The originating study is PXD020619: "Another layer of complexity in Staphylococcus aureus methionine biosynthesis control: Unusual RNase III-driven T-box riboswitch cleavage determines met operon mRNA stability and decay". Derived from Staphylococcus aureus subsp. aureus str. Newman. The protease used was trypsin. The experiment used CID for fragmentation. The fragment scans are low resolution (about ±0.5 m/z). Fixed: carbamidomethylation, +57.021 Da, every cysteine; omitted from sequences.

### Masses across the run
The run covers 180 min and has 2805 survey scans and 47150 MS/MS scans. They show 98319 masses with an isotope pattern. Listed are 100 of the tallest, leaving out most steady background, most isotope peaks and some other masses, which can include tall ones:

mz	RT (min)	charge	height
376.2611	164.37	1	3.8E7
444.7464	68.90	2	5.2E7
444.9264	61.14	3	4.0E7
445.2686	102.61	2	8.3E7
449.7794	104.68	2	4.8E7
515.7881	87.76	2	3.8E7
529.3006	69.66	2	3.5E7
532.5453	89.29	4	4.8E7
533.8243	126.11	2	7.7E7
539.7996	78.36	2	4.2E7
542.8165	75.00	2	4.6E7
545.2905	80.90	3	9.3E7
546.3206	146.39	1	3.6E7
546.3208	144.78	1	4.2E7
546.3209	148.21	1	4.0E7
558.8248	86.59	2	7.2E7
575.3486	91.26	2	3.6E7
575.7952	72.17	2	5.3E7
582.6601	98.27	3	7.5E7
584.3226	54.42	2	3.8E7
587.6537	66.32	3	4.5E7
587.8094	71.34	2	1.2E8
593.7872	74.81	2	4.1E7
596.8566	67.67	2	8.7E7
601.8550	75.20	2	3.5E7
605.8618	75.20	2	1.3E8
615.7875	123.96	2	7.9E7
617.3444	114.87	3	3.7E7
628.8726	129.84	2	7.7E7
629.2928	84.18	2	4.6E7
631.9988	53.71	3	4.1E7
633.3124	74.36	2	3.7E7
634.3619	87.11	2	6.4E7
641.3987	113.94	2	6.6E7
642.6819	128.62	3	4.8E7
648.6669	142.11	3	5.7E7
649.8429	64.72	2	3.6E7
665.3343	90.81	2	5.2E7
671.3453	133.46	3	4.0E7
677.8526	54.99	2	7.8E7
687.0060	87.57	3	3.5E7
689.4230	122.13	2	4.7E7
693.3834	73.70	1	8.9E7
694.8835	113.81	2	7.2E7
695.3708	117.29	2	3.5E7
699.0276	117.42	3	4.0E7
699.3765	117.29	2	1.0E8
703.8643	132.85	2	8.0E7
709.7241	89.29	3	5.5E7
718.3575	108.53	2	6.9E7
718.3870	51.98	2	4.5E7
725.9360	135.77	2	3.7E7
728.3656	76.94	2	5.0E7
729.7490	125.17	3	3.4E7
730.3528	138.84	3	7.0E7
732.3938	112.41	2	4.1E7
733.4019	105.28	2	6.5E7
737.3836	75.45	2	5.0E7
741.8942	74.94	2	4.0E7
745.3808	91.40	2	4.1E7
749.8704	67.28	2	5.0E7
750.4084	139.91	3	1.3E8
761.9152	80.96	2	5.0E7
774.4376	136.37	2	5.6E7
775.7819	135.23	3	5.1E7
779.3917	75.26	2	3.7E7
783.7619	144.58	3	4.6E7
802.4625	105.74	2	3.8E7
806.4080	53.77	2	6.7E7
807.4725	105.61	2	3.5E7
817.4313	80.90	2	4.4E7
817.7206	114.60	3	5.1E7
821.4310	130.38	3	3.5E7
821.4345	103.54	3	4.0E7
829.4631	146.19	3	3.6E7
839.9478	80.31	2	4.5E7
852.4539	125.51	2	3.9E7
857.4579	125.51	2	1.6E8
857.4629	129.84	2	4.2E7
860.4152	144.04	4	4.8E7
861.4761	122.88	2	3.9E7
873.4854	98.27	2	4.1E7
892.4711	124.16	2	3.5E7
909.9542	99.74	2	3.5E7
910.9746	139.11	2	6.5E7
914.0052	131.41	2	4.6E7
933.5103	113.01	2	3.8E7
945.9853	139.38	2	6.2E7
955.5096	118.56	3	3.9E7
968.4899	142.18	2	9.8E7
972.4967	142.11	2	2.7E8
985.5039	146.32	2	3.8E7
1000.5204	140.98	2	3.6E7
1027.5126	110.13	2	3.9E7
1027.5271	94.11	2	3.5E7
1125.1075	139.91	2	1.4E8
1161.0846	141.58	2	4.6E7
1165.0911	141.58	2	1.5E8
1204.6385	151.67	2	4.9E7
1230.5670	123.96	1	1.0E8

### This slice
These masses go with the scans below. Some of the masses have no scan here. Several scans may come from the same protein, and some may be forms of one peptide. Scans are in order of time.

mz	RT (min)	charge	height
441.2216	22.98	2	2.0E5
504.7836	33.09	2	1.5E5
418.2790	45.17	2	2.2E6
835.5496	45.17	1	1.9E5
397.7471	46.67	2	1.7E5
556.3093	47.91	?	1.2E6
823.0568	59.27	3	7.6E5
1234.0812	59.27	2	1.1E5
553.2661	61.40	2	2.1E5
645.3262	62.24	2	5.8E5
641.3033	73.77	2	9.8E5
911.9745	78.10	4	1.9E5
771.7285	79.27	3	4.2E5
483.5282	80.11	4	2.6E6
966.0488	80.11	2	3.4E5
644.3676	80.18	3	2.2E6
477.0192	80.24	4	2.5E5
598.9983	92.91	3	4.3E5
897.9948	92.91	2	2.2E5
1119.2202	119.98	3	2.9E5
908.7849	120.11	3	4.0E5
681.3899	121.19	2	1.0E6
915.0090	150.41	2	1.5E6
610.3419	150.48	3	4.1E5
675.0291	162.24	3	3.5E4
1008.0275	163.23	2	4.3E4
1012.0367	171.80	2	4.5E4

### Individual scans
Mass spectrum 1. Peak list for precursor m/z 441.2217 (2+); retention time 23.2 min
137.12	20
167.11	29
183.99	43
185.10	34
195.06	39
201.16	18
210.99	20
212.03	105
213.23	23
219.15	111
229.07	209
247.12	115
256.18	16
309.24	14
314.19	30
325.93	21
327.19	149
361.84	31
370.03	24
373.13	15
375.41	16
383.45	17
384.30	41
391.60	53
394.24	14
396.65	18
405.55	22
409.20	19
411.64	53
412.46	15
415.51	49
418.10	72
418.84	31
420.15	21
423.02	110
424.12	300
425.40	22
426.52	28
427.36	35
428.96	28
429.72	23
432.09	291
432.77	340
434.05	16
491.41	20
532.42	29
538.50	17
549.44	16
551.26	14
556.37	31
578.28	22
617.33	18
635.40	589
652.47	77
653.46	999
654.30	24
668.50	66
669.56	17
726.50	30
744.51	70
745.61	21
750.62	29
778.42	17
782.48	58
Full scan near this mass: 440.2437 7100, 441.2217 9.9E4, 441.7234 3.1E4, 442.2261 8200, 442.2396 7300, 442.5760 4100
Likeliest peptide: NNPELER[+10.0083] (0.99)
Protein: Uncharacterized protein (NWMN_1820, A0A0H3KHI4)
What each peak is: 167.11 is y1-H2O, 210.99 is b2-H2O, 212.03 is b2-NH3, 229.07 is b2, 314.19 is y2, 327.19 is y5++, 427.36 is y3, 432.09 is parent-H2O++, 556.37 is y4, 653.46 is y5, 654.30 is y5 13C

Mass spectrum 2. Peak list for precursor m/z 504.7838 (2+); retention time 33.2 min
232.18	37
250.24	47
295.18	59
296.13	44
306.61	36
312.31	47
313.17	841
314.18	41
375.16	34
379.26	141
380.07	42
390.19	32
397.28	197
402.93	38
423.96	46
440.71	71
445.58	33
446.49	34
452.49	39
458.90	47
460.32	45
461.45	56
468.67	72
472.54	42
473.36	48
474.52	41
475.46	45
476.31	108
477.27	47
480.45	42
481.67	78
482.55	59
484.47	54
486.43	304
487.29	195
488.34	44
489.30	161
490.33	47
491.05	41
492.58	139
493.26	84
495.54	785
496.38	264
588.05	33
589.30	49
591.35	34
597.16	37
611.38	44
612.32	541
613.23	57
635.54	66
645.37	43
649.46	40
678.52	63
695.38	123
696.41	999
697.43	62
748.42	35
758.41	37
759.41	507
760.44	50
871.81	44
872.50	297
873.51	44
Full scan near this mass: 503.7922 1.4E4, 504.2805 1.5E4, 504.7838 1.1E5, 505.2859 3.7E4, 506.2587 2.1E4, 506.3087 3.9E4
Likeliest peptide: K[+8.0142]LFPSDQR[+10.0083] (0.98)
Protein: D-lactate dehydrogenase (NWMN_2459, A0A0H3KAJ0)
What each peak is: 232.18 is b2-H2O, 250.24 is b2, 295.18 is y2-H2O, 313.17 is y2, 379.26 is b3-H2O, 380.07 is b3-H2O 13C, 397.28 is b3, 476.31 is b4-H2O, 495.54 is parent-H2O++, 612.32 is y5, 613.23 is y5 13C, 696.41 is b6, 697.43 is b6 13C, 759.41 is y6, 760.44 is y6 13C, 872.50 is y7, 873.51 is y7 13C

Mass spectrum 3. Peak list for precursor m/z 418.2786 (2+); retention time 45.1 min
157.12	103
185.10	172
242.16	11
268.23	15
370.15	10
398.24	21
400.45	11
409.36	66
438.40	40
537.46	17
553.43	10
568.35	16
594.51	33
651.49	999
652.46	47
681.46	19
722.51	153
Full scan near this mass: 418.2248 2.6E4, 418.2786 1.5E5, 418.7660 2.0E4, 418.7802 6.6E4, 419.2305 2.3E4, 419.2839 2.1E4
Likeliest peptide: LAGGVAVIK[+8.0142] (0.99)
Protein: Chaperonin GroEL (groEL, A6QIM7)
What each peak is: 157.12 is a2, 185.10 is b2, 242.16 is b3, 268.23 is y2, 398.24 is b5, 409.36 is parent-H2O++, 438.40 is y4, 568.35 is b7, 594.51 is y6, 651.49 is y7, 652.46 is y7 13C, 681.46 is b8, 722.51 is y8

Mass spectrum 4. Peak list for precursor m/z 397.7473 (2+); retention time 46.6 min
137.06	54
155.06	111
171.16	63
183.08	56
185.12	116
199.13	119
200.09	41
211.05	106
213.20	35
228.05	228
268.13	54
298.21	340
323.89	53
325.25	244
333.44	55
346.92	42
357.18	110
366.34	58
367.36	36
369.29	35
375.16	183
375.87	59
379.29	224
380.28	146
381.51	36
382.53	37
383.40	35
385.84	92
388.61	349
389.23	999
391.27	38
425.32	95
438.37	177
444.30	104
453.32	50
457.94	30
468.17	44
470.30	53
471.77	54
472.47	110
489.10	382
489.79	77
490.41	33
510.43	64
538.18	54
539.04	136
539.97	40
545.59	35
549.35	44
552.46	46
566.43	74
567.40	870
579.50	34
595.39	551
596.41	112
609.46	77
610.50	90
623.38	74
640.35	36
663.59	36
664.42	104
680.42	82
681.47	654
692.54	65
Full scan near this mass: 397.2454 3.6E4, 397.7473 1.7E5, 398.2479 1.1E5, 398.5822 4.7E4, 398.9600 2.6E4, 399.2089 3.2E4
Likeliest peptide: LNELGIK[+8.0142] (0.99)
Protein: D-lactate dehydrogenase (NWMN_2459, A0A0H3KAJ0)
What each peak is: 155.06 is y1, 211.05 is b2-NH3, 228.05 is b2, 268.13 is y2, 325.25 is y3, 357.18 is b3, 389.23 is parent-H2O++, 438.37 is y4, 453.32 is b4-NH3, 470.30 is b4, 549.35 is y5-H2O, 567.40 is y5, 623.38 is b6-NH3, 640.35 is b6, 664.42 is y6-NH3, 681.47 is y6

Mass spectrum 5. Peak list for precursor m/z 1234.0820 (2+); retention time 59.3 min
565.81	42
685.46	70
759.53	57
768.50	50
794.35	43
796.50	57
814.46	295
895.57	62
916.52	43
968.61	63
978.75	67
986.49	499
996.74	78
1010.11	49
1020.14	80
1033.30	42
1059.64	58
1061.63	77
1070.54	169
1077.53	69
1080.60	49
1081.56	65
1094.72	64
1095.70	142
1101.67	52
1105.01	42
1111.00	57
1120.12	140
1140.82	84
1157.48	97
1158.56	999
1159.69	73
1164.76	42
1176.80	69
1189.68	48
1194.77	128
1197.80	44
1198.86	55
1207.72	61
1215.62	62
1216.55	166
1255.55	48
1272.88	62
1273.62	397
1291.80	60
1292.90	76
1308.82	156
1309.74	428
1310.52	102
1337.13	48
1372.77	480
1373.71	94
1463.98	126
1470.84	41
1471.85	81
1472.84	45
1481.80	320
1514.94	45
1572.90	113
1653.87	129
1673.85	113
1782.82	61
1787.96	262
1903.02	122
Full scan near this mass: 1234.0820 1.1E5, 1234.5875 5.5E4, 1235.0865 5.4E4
Likeliest peptide: VEVTK[+8.0142]DNTTVVDGDGDENSIDAR[+10.0083] (0.99)
Protein: Chaperonin GroEL (groEL, A6QIM7)
What each peak is: 685.46 is y6, 796.50 is y7-H2O, 814.46 is y7, 895.57 is b8, 986.49 is y9, 996.74 is b9, 1020.14 is y19++, 1061.63 is y20-H2O++, 1070.54 is y20++, 1077.53 is b10-H2O, 1095.70 is b10, 1101.67 is y10, 1120.12 is y21++, 1158.56 is y11, 1159.69 is y11 13C, 1176.80 is b11-H2O, 1194.77 is b11, 1255.55 is y12-H2O, 1273.62 is y12, 1291.80 is b12-H2O, 1309.74 is b12, 1372.77 is y13, 1373.71 is y13 13C, 1471.85 is y14, 1472.84 is y14 13C, 1481.80 is b14, 1572.90 is y15, 1653.87 is b16, 1673.85 is y16, 1782.82 is b17, 1787.96 is y17, 1903.02 is y18

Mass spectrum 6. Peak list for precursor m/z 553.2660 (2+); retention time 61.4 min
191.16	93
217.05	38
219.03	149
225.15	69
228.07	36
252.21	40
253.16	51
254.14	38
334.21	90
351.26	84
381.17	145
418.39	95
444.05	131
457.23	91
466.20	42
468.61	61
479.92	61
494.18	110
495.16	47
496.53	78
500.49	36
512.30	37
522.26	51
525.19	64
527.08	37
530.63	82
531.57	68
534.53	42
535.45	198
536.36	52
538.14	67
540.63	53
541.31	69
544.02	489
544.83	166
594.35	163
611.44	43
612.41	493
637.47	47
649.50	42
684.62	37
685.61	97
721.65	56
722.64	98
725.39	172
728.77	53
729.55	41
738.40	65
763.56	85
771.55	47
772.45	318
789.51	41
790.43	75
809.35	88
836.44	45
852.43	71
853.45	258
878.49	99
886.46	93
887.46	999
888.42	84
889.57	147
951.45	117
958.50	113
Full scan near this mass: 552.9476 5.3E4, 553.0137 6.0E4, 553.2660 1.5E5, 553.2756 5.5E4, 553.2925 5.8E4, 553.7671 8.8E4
Likeliest peptide: FADCPNFVK[+8.0142] (0.99)
Protein: Primosomal protein DnaI (dnaI, A0A0H3K8Y4)
What each peak is: 191.16 is a2, 219.03 is b2, 334.21 is b3, 466.20 is a4, 479.92 is y8++, 494.18 is b4, 495.16 is b4 13C, 544.02 is parent-H2O++, 594.35 is y5-H2O, 612.41 is y5, 772.45 is y6, 852.43 is b7, 887.46 is y7, 888.42 is y7 13C, 951.45 is b8, 958.50 is y8

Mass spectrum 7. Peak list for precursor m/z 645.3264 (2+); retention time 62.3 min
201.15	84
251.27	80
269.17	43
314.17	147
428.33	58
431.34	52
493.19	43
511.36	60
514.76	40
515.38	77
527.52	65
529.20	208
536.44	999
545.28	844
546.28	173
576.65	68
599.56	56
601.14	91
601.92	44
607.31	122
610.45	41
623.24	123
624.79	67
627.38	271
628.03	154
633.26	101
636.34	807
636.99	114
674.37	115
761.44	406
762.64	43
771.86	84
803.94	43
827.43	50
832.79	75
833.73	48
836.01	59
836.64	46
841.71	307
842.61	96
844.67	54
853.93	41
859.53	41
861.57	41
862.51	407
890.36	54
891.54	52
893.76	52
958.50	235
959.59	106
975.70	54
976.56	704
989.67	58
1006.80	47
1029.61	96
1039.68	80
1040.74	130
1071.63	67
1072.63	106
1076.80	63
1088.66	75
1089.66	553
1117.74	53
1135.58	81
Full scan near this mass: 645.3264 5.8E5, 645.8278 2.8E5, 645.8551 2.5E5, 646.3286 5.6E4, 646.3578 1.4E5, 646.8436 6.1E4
Likeliest peptide: SIINTSQDFEK[+8.0142] (0.99)
Protein: Primosomal protein DnaI (dnaI, A0A0H3K8Y4)
What each peak is: 201.15 is b2, 314.17 is b3, 428.33 is b4, 431.34 is y3, 511.36 is b5-H2O, 536.44 is y9-H2O++, 545.28 is y9++, 546.28 is y4, 636.34 is parent-H2O++, 674.37 is y5, 761.44 is y6, 859.53 is b8, 862.51 is y7, 958.50 is y8-H2O, 959.59 is y8-H2O 13C, 976.56 is y8, 1071.63 is y9-H2O, 1072.63 is y9-NH3, 1089.66 is y9, 1135.58 is b10

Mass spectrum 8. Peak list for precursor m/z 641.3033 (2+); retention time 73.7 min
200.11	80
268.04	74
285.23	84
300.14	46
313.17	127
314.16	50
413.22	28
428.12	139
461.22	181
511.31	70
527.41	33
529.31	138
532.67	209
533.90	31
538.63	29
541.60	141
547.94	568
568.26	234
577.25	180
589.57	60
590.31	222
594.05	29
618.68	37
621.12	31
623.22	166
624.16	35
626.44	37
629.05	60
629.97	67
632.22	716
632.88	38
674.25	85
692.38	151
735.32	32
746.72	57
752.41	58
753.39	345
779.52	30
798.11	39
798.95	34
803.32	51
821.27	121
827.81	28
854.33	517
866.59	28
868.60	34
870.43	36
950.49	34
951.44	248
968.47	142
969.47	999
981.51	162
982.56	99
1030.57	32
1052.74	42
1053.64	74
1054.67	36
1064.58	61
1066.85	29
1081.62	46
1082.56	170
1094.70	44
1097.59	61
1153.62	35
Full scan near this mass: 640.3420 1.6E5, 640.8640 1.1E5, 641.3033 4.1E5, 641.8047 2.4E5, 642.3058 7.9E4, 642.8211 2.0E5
Likeliest peptide: GAALDTYEFER[+10.0083] (0.99)
Protein: D-lactate dehydrogenase (NWMN_2459, A0A0H3KAJ0)
What each peak is: 200.11 is b3, 285.23 is a4, 313.17 is b4, 314.16 is y2, 428.12 is b5 or y6++, 461.22 is y3, 511.31 is b6-H2O, 529.31 is b6, 568.26 is y9-H2O++, 577.25 is y9++, 590.31 is y4, 632.22 is parent-H2O++, 674.25 is b7-H2O, 692.38 is b7, 735.32 is y5-H2O, 753.39 is y5, 803.32 is b8-H2O, 821.27 is b8, 854.33 is y6, 950.49 is b9-H2O, 951.44 is y7-H2O, 968.47 is b9, 969.47 is y7, 1064.58 is y8-H2O, 1082.56 is y8, 1097.59 is b10, 1153.62 is y9

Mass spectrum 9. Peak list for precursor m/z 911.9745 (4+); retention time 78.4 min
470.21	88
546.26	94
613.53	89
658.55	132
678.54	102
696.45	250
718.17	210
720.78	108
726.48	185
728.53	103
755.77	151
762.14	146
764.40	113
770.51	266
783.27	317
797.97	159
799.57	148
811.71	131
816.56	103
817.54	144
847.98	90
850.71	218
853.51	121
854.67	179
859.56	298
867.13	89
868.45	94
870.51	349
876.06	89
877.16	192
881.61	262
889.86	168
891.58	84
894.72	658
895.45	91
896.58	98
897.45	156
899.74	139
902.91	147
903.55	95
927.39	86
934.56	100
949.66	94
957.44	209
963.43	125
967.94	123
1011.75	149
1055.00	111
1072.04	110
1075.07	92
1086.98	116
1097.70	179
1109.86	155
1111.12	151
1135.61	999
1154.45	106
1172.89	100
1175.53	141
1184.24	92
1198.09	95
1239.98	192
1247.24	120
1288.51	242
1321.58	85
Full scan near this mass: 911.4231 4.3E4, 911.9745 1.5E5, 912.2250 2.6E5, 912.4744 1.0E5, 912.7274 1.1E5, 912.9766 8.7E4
Likeliest peptide: VAVEALHENSQK[+8.0142]VENK[+8.0142]NEIAQVGAISAADEEIGR[+10.0083] (0.99)
Protein: Chaperonin GroEL (groEL, A6QIM7)
What each peak is: 470.21 is b5, 613.53 is y5, 728.53 is y6, 799.57 is y7, 870.51 is y8, 894.72 is y25+++, 957.44 is y9, 963.43 is b9, 1075.07 is b19++, 1135.61 is b32+++, 1288.51 is b24++

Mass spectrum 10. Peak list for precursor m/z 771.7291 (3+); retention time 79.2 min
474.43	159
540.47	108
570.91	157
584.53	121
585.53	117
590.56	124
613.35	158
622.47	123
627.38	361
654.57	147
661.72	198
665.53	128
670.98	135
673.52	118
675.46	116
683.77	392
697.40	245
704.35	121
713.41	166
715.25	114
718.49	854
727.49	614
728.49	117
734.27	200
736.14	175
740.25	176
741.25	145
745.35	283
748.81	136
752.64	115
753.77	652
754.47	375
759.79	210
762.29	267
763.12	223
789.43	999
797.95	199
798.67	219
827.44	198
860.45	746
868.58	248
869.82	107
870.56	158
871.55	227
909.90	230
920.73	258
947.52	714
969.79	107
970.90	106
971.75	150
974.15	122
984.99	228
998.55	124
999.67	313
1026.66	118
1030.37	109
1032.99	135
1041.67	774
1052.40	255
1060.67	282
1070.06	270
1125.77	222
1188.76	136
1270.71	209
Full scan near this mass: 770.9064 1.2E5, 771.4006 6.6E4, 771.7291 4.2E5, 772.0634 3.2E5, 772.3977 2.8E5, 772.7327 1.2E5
Likeliest peptide: VENKNEIAQVGAISAADEEIGR (0.99)
Protein: Chaperonin GroEL (groEL, A6QIM7)
What each peak is: 474.43 is y4, 627.38 is b12++, 683.77 is b13++, 697.40 is b6-NH3, 718.49 is y6, 727.49 is b14++, 789.43 is y7, 798.67 is b16++, 827.44 is b7, 860.45 is y8, 920.73 is b18++, 947.52 is y9, 984.99 is b19++, 1026.66 is b9, 1041.67 is b20++, 1060.67 is y10, 1070.06 is b21++, 1125.77 is b10, 1188.76 is y12

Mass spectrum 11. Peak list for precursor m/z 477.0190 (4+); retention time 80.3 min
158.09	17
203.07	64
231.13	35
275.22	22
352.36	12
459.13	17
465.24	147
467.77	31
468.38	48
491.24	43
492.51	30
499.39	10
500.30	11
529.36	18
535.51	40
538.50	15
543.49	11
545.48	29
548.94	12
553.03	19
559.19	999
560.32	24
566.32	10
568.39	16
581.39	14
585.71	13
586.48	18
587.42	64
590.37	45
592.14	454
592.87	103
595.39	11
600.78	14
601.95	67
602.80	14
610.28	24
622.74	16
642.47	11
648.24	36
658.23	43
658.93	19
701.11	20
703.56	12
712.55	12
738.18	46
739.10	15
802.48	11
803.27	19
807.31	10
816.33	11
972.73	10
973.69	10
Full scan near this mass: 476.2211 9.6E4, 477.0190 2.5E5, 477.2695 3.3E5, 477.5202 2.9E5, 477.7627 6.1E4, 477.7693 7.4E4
Likeliest peptide: MVAELERPYILVTDKK (0.99)
Protein: Chaperonin GroEL (groEL, A6QIM7)
What each peak is: 203.07 is a2, 231.13 is b2, 275.22 is y2, 491.24 is y4, 492.51 is y12+++, 535.51 is y13+++, 545.48 is b9++, 559.19 is y14+++, 590.37 is y5, 592.14 is y15+++, 592.87 is b10-H2O++, 601.95 is b10++, 658.23 is b11++, 738.18 is y12++

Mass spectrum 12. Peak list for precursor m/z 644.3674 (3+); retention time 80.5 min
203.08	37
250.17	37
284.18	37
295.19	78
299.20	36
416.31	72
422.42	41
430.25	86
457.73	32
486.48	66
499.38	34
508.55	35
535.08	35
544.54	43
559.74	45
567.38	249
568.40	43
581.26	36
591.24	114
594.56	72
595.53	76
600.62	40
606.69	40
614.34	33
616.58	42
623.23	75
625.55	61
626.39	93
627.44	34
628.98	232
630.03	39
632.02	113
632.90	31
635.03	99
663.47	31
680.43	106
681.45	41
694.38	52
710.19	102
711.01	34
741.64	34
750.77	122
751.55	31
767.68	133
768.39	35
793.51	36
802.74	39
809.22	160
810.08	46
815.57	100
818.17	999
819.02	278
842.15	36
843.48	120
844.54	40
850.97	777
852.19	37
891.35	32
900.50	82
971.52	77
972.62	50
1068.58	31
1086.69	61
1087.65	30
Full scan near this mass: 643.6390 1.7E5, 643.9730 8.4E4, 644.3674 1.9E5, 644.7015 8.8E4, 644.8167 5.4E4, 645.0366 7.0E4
Likeliest peptide: MVAELER[+10.0083]PYILVTDK[+8.0142]K[+8.0142] (0.99)
Protein: Chaperonin GroEL (groEL, A6QIM7)
What each peak is: 203.08 is a2, 284.18 is b3-H2O, 663.47 is b11++, 694.38 is y11++, 750.77 is y12++, 815.57 is y13++ or y7-NH3, 850.97 is y14++, 900.50 is y15++

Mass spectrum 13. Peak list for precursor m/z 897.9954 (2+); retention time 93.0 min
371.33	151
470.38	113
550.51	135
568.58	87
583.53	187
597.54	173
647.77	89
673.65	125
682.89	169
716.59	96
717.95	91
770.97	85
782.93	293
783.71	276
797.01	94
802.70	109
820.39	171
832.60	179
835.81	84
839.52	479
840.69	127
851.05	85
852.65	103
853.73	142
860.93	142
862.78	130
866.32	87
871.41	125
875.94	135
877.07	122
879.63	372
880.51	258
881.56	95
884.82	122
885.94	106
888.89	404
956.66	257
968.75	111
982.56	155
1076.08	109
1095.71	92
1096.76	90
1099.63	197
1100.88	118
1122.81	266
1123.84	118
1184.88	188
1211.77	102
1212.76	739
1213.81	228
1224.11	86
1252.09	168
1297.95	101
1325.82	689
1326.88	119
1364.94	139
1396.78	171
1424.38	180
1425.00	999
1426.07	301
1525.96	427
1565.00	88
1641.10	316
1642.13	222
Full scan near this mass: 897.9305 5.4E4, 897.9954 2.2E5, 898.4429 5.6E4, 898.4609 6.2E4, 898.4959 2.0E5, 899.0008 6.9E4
Likeliest peptide: MVAELER[+10.0083]PYILVTDK[+8.0142] (0.99)
Protein: Chaperonin GroEL (groEL, A6QIM7)
What each peak is: 371.33 is y3, 470.38 is y4, 550.51 is b9++, 583.53 is y5, 832.60 is y14++, 839.52 is b7, 840.69 is b7 13C, 888.89 is parent-H2O++, 956.66 is y8, 1099.63 is b9, 1122.81 is y9, 1123.84 is y9 13C, 1212.76 is b10, 1213.81 is b10 13C, 1325.82 is b11, 1326.88 is b11 13C, 1364.94 is y11, 1425.00 is b12, 1426.07 is b12 13C, 1525.96 is b13, 1565.00 is y13, 1641.10 is b14, 1642.13 is b14 13C

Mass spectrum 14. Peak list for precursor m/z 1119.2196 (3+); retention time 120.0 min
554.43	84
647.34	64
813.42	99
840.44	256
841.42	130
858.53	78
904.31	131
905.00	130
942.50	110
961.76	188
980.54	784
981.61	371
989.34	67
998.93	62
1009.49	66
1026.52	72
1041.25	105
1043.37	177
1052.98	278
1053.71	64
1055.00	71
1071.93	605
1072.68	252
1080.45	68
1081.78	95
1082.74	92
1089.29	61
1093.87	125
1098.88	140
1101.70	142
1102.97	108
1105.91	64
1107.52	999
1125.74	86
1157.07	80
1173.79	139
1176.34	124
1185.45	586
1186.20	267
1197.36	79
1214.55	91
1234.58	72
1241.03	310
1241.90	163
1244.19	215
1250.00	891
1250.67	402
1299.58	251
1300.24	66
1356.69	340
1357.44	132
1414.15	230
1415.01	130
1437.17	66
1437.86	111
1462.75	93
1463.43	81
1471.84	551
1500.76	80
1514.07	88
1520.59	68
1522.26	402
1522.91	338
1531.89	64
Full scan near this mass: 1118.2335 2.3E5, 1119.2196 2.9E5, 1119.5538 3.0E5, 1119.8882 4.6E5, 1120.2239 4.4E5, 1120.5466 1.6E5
Likeliest peptide: EALTDDNVEGVAGYDGLSLSQQIPLSEHVYK[+8.0142] (0.99)
Protein: D-lactate dehydrogenase (NWMN_2459, A0A0H3KAJ0)
What each peak is: 554.43 is y4, 840.44 is b8-H2O, 841.42 is b8-H2O 13C, 858.53 is b8, 904.31 is y16++ or b18++, 961.76 is y17++, 980.54 is y8, 981.61 is y8 13C, 1026.52 is b10-H2O, 1043.37 is y18++, 1071.93 is y19++, 1107.52 is y20++, 1157.07 is y21++, 1176.34 is y22-H2O++, 1185.45 is y22++, 1214.55 is b12, 1250.00 is y23++, 1299.58 is y24++, 1356.69 is y25++, 1414.15 is y26++, 1531.89 is y13-H2O

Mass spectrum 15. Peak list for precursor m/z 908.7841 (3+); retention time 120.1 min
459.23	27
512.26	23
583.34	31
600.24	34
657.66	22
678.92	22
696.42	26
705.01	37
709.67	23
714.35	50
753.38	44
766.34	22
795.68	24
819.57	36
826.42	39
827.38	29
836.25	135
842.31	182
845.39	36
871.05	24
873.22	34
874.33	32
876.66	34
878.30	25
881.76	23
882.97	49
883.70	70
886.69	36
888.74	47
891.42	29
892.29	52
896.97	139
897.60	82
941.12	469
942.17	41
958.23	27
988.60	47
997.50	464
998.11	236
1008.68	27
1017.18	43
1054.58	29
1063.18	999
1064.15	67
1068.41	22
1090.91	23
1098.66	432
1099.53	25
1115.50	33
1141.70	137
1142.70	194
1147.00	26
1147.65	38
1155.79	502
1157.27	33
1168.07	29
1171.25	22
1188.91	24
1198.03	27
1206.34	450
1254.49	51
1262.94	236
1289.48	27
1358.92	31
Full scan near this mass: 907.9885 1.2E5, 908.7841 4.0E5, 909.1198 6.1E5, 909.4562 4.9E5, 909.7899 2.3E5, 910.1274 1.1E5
Likeliest peptide: AELTNAMIDEDLNVLQEYK[+8.0142]DQQK[+8.0142] (0.90)
Protein: Primosomal protein DnaI (dnaI, A0A0H3K8Y4)
What each peak is: 512.26 is b5-NH3, 600.24 is b6, 705.01 is y11++, 714.35 is b7-NH3, 826.42 is b8-H2O, 836.25 is y21-H2O+++, 842.31 is y21+++, 883.70 is y14++, 941.12 is y15++, 997.50 is y16++, 1063.18 is y17++, 1098.66 is y18++, 1155.79 is y19++, 1206.34 is y20++, 1262.94 is y21++

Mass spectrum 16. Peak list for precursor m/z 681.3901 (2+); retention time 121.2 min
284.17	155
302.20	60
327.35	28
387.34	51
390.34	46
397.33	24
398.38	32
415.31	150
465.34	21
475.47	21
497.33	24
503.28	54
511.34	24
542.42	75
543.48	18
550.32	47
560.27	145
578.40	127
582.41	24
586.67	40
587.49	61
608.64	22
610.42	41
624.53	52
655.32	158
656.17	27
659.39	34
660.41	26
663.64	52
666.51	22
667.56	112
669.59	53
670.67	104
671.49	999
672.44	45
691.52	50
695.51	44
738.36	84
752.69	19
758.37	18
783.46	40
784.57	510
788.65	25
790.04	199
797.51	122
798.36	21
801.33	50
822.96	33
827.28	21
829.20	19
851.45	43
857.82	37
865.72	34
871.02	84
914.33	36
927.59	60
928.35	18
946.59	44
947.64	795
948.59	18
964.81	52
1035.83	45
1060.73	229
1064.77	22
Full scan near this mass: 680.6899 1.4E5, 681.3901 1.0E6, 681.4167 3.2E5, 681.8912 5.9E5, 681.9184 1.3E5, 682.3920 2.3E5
Likeliest peptide: STIIYLPEFIR[+10.0083] (0.99)
Protein: Primosomal protein DnaI (dnaI, A0A0H3K8Y4)
What each peak is: 284.17 is b3-H2O, 302.20 is b3, 387.34 is a4, 397.33 is b4-H2O, 415.31 is b4, 560.27 is b5-H2O, 578.40 is b5, 587.49 is y9++, 671.49 is y5, 691.52 is b6, 784.57 is y6, 788.65 is b7, 947.64 is y7, 948.59 is y7 13C, 1060.73 is y8, 1064.77 is b9

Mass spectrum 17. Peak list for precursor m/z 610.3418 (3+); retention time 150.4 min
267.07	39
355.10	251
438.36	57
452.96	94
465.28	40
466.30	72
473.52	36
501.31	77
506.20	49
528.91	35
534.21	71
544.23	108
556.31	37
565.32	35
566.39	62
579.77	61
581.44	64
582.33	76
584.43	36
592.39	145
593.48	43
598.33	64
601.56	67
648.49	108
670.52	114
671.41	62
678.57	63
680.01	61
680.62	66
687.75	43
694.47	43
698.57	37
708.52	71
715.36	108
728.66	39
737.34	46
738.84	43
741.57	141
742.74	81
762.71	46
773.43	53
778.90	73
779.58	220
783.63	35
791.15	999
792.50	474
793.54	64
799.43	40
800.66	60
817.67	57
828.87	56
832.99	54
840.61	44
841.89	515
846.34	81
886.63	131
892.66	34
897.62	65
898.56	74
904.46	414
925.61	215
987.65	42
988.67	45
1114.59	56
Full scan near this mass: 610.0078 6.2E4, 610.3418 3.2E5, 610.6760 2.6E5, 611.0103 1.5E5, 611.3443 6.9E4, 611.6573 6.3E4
Likeliest peptide: ISSFQDILPLLEQVVQ (0.90)
Protein: Chaperonin GroEL (groEL, A6QIM7)
What each peak is: 452.96 is b8++, 715.36 is y6, 773.43 is b7-H2O, 791.15 is b7, 792.50 is b14++, 841.89 is b15++, 904.46 is b8, 925.61 is y8, 1114.59 is b10

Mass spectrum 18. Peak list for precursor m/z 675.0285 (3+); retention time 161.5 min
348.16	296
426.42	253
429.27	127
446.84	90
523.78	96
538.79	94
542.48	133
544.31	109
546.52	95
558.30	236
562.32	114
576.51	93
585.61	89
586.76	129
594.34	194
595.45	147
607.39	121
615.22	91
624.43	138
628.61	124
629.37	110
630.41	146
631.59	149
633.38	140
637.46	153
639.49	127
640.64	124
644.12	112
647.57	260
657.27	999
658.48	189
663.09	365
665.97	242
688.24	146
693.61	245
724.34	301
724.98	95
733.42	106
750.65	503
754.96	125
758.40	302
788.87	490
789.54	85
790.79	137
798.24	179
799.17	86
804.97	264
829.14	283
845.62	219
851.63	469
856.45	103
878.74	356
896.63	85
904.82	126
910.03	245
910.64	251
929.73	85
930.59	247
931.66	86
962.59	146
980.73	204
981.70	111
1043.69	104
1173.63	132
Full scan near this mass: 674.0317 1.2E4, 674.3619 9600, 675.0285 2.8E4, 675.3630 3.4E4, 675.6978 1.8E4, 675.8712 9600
Likeliest peptide: VSEIEAEGDIETGVNIVLK[+8.0142] (0.99)
Protein: Chaperonin GroEL (groEL, A6QIM7)
What each peak is: 429.27 is b4, 558.30 is b5, 576.51 is y5-H2O, 594.34 is y5, 633.38 is y12++, 637.46 is b12++, 657.27 is b13-H2O++, 665.97 is b13++, 693.61 is y6, 750.65 is y7, 758.40 is b7, 798.24 is y15++, 829.14 is b16++, 851.63 is y8, 878.74 is b17++, 930.59 is b9, 931.66 is b9 13C, 980.73 is y9, 981.70 is y9 13C, 1043.69 is b10

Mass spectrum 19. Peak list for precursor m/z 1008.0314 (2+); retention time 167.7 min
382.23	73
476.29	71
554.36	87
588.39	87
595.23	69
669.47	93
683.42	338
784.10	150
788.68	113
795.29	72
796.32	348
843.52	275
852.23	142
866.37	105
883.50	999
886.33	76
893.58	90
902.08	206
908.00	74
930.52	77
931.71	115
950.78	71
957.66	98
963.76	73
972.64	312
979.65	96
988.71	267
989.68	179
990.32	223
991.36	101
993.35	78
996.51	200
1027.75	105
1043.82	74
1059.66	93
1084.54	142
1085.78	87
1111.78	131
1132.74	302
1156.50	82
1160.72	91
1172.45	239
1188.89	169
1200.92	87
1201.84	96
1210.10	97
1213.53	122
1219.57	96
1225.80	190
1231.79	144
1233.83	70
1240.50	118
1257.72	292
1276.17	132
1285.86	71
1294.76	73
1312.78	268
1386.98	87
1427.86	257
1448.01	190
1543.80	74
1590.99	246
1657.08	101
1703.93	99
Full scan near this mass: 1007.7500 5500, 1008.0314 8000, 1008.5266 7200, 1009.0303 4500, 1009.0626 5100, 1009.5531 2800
Relative to scan 18, this peptide measures about 8.02 Da lighter. The peaks in common include scan 18's b9. Moved by the same mass: scan 18's y8 to 843.52, y9 to 972.64.
Likeliest peptide: VSEIEAEGDIETGVNIVLK (0.90)
Protein: Chaperonin GroEL (groEL, A6QIM7)
What each peak is: 843.52 is y8, 930.52 is b9, 972.64 is y9, 1172.45 is b11, 1200.92 is y11, 1257.72 is y12, 1386.98 is y13, 1543.80 is b15

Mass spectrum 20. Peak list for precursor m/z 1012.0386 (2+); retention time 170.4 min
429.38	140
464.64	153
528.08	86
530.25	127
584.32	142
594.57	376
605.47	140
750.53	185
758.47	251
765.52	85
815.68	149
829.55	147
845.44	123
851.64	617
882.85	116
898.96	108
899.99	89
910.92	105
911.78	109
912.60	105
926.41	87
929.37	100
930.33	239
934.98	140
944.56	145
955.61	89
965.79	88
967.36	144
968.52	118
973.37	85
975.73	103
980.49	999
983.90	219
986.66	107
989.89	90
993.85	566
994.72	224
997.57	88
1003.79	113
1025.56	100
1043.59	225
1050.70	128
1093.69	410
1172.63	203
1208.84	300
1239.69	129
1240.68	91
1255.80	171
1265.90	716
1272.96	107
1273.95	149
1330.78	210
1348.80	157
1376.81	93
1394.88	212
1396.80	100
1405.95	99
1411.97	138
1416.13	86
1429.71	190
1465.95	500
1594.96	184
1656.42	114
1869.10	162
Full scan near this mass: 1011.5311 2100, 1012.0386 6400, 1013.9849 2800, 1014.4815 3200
Same neutral mass as scan 18, in a different charge state, but 9 min later. The peaks in common include scan 18's b4, b7, b9, b10, y5, y7, y8 and y9.
Likeliest peptide: VSEIEAEGDIETGVNIVLK[+8.0142] (0.99)
Protein: Chaperonin GroEL (groEL, A6QIM7)
What each peak is: 429.38 is b4, 530.25 is a5, 594.57 is y5, 750.53 is y7, 758.47 is b7, 815.68 is b8, 851.64 is y8, 930.33 is b9, 980.49 is y9, 1025.56 is b10-H2O, 1043.59 is b10, 1093.69 is y10, 1172.63 is b11, 1208.84 is y11, 1255.80 is b12-H2O, 1265.90 is y12, 1330.78 is b13, 1376.81 is y13-H2O, 1394.88 is y13, 1429.71 is b14, 1465.95 is y14, 1594.96 is y15, 1869.10 is b18

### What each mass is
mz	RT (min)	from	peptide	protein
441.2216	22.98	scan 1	NNPELER[+10.0083]	Uncharacterized protein (A0A0H3KHI4)
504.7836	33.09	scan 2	K[+8.0142]LFPSDQR[+10.0083]	D-lactate dehydrogenase (A0A0H3KAJ0)
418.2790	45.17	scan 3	LAGGVAVIK[+8.0142]	groEL
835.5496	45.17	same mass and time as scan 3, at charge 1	LAGGVAVIK[+8.0142]	groEL
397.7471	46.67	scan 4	LNELGIK[+8.0142]	D-lactate dehydrogenase (A0A0H3KAJ0)
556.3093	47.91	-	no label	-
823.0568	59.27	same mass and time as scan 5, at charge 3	VEVTK[+8.0142]DNTTVVDGDGDENSIDAR[+10.0083]	groEL
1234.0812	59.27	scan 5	VEVTK[+8.0142]DNTTVVDGDGDENSIDAR[+10.0083]	groEL
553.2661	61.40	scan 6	FADCPNFVK[+8.0142]	dnaI
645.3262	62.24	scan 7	SIINTSQDFEK[+8.0142]	dnaI
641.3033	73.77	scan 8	GAALDTYEFER[+10.0083]	D-lactate dehydrogenase (A0A0H3KAJ0)
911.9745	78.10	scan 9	VAVEALHENSQK[+8.0142]VENK[+8.0142]NEIAQVGAISAADEEIGR[+10.0083]	groEL
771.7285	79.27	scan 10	VENKNEIAQVGAISAADEEIGR	groEL
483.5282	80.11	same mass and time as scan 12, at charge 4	MVAELER[+10.0083]PYILVTDK[+8.0142]K[+8.0142]	groEL
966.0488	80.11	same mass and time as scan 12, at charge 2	MVAELER[+10.0083]PYILVTDK[+8.0142]K[+8.0142]	groEL
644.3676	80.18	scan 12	MVAELER[+10.0083]PYILVTDK[+8.0142]K[+8.0142]	groEL
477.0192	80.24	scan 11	MVAELERPYILVTDKK	groEL
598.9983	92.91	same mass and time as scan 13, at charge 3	MVAELER[+10.0083]PYILVTDK[+8.0142]	groEL
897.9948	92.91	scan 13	MVAELER[+10.0083]PYILVTDK[+8.0142]	groEL
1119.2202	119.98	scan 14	EALTDDNVEGVAGYDGLSLSQQIPLSEHVYK[+8.0142]	D-lactate dehydrogenase (A0A0H3KAJ0)
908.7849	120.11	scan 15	AELTNAMIDEDLNVLQEYK[+8.0142]DQQK[+8.0142]	dnaI
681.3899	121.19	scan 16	STIIYLPEFIR[+10.0083]	dnaI
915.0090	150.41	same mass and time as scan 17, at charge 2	ISSFQDILPLLEQVVQ	groEL
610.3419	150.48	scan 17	ISSFQDILPLLEQVVQ	groEL
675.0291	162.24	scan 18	VSEIEAEGDIETGVNIVLK[+8.0142]	groEL
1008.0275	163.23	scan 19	VSEIEAEGDIETGVNIVLK	groEL
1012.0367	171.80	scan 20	VSEIEAEGDIETGVNIVLK[+8.0142]	groEL

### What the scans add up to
- Scans 2, 4, 8 and 14: 4 peptides of D-lactate dehydrogenase (NWMN_2459, A0A0H3KAJ0). These scans cover residues 33-63, 65-71 and 257-275 of its 332 residues.
- Scans 3, 5, 9, 10, 11, 12, 13, 17, 18, 19 and 20: 8 peptides of Chaperonin GroEL (groEL, A6QIM7). These scans cover residues 125-158, 209-240, 321-343, 370-378 and 424-442 of its 538 residues.
- Scans 6, 7, 15 and 16: 4 peptides of Primosomal protein DnaI (dnaI, A0A0H3K8Y4). These scans cover residues 6-16, 40-62, 69-77 and 188-198 of its 306 residues.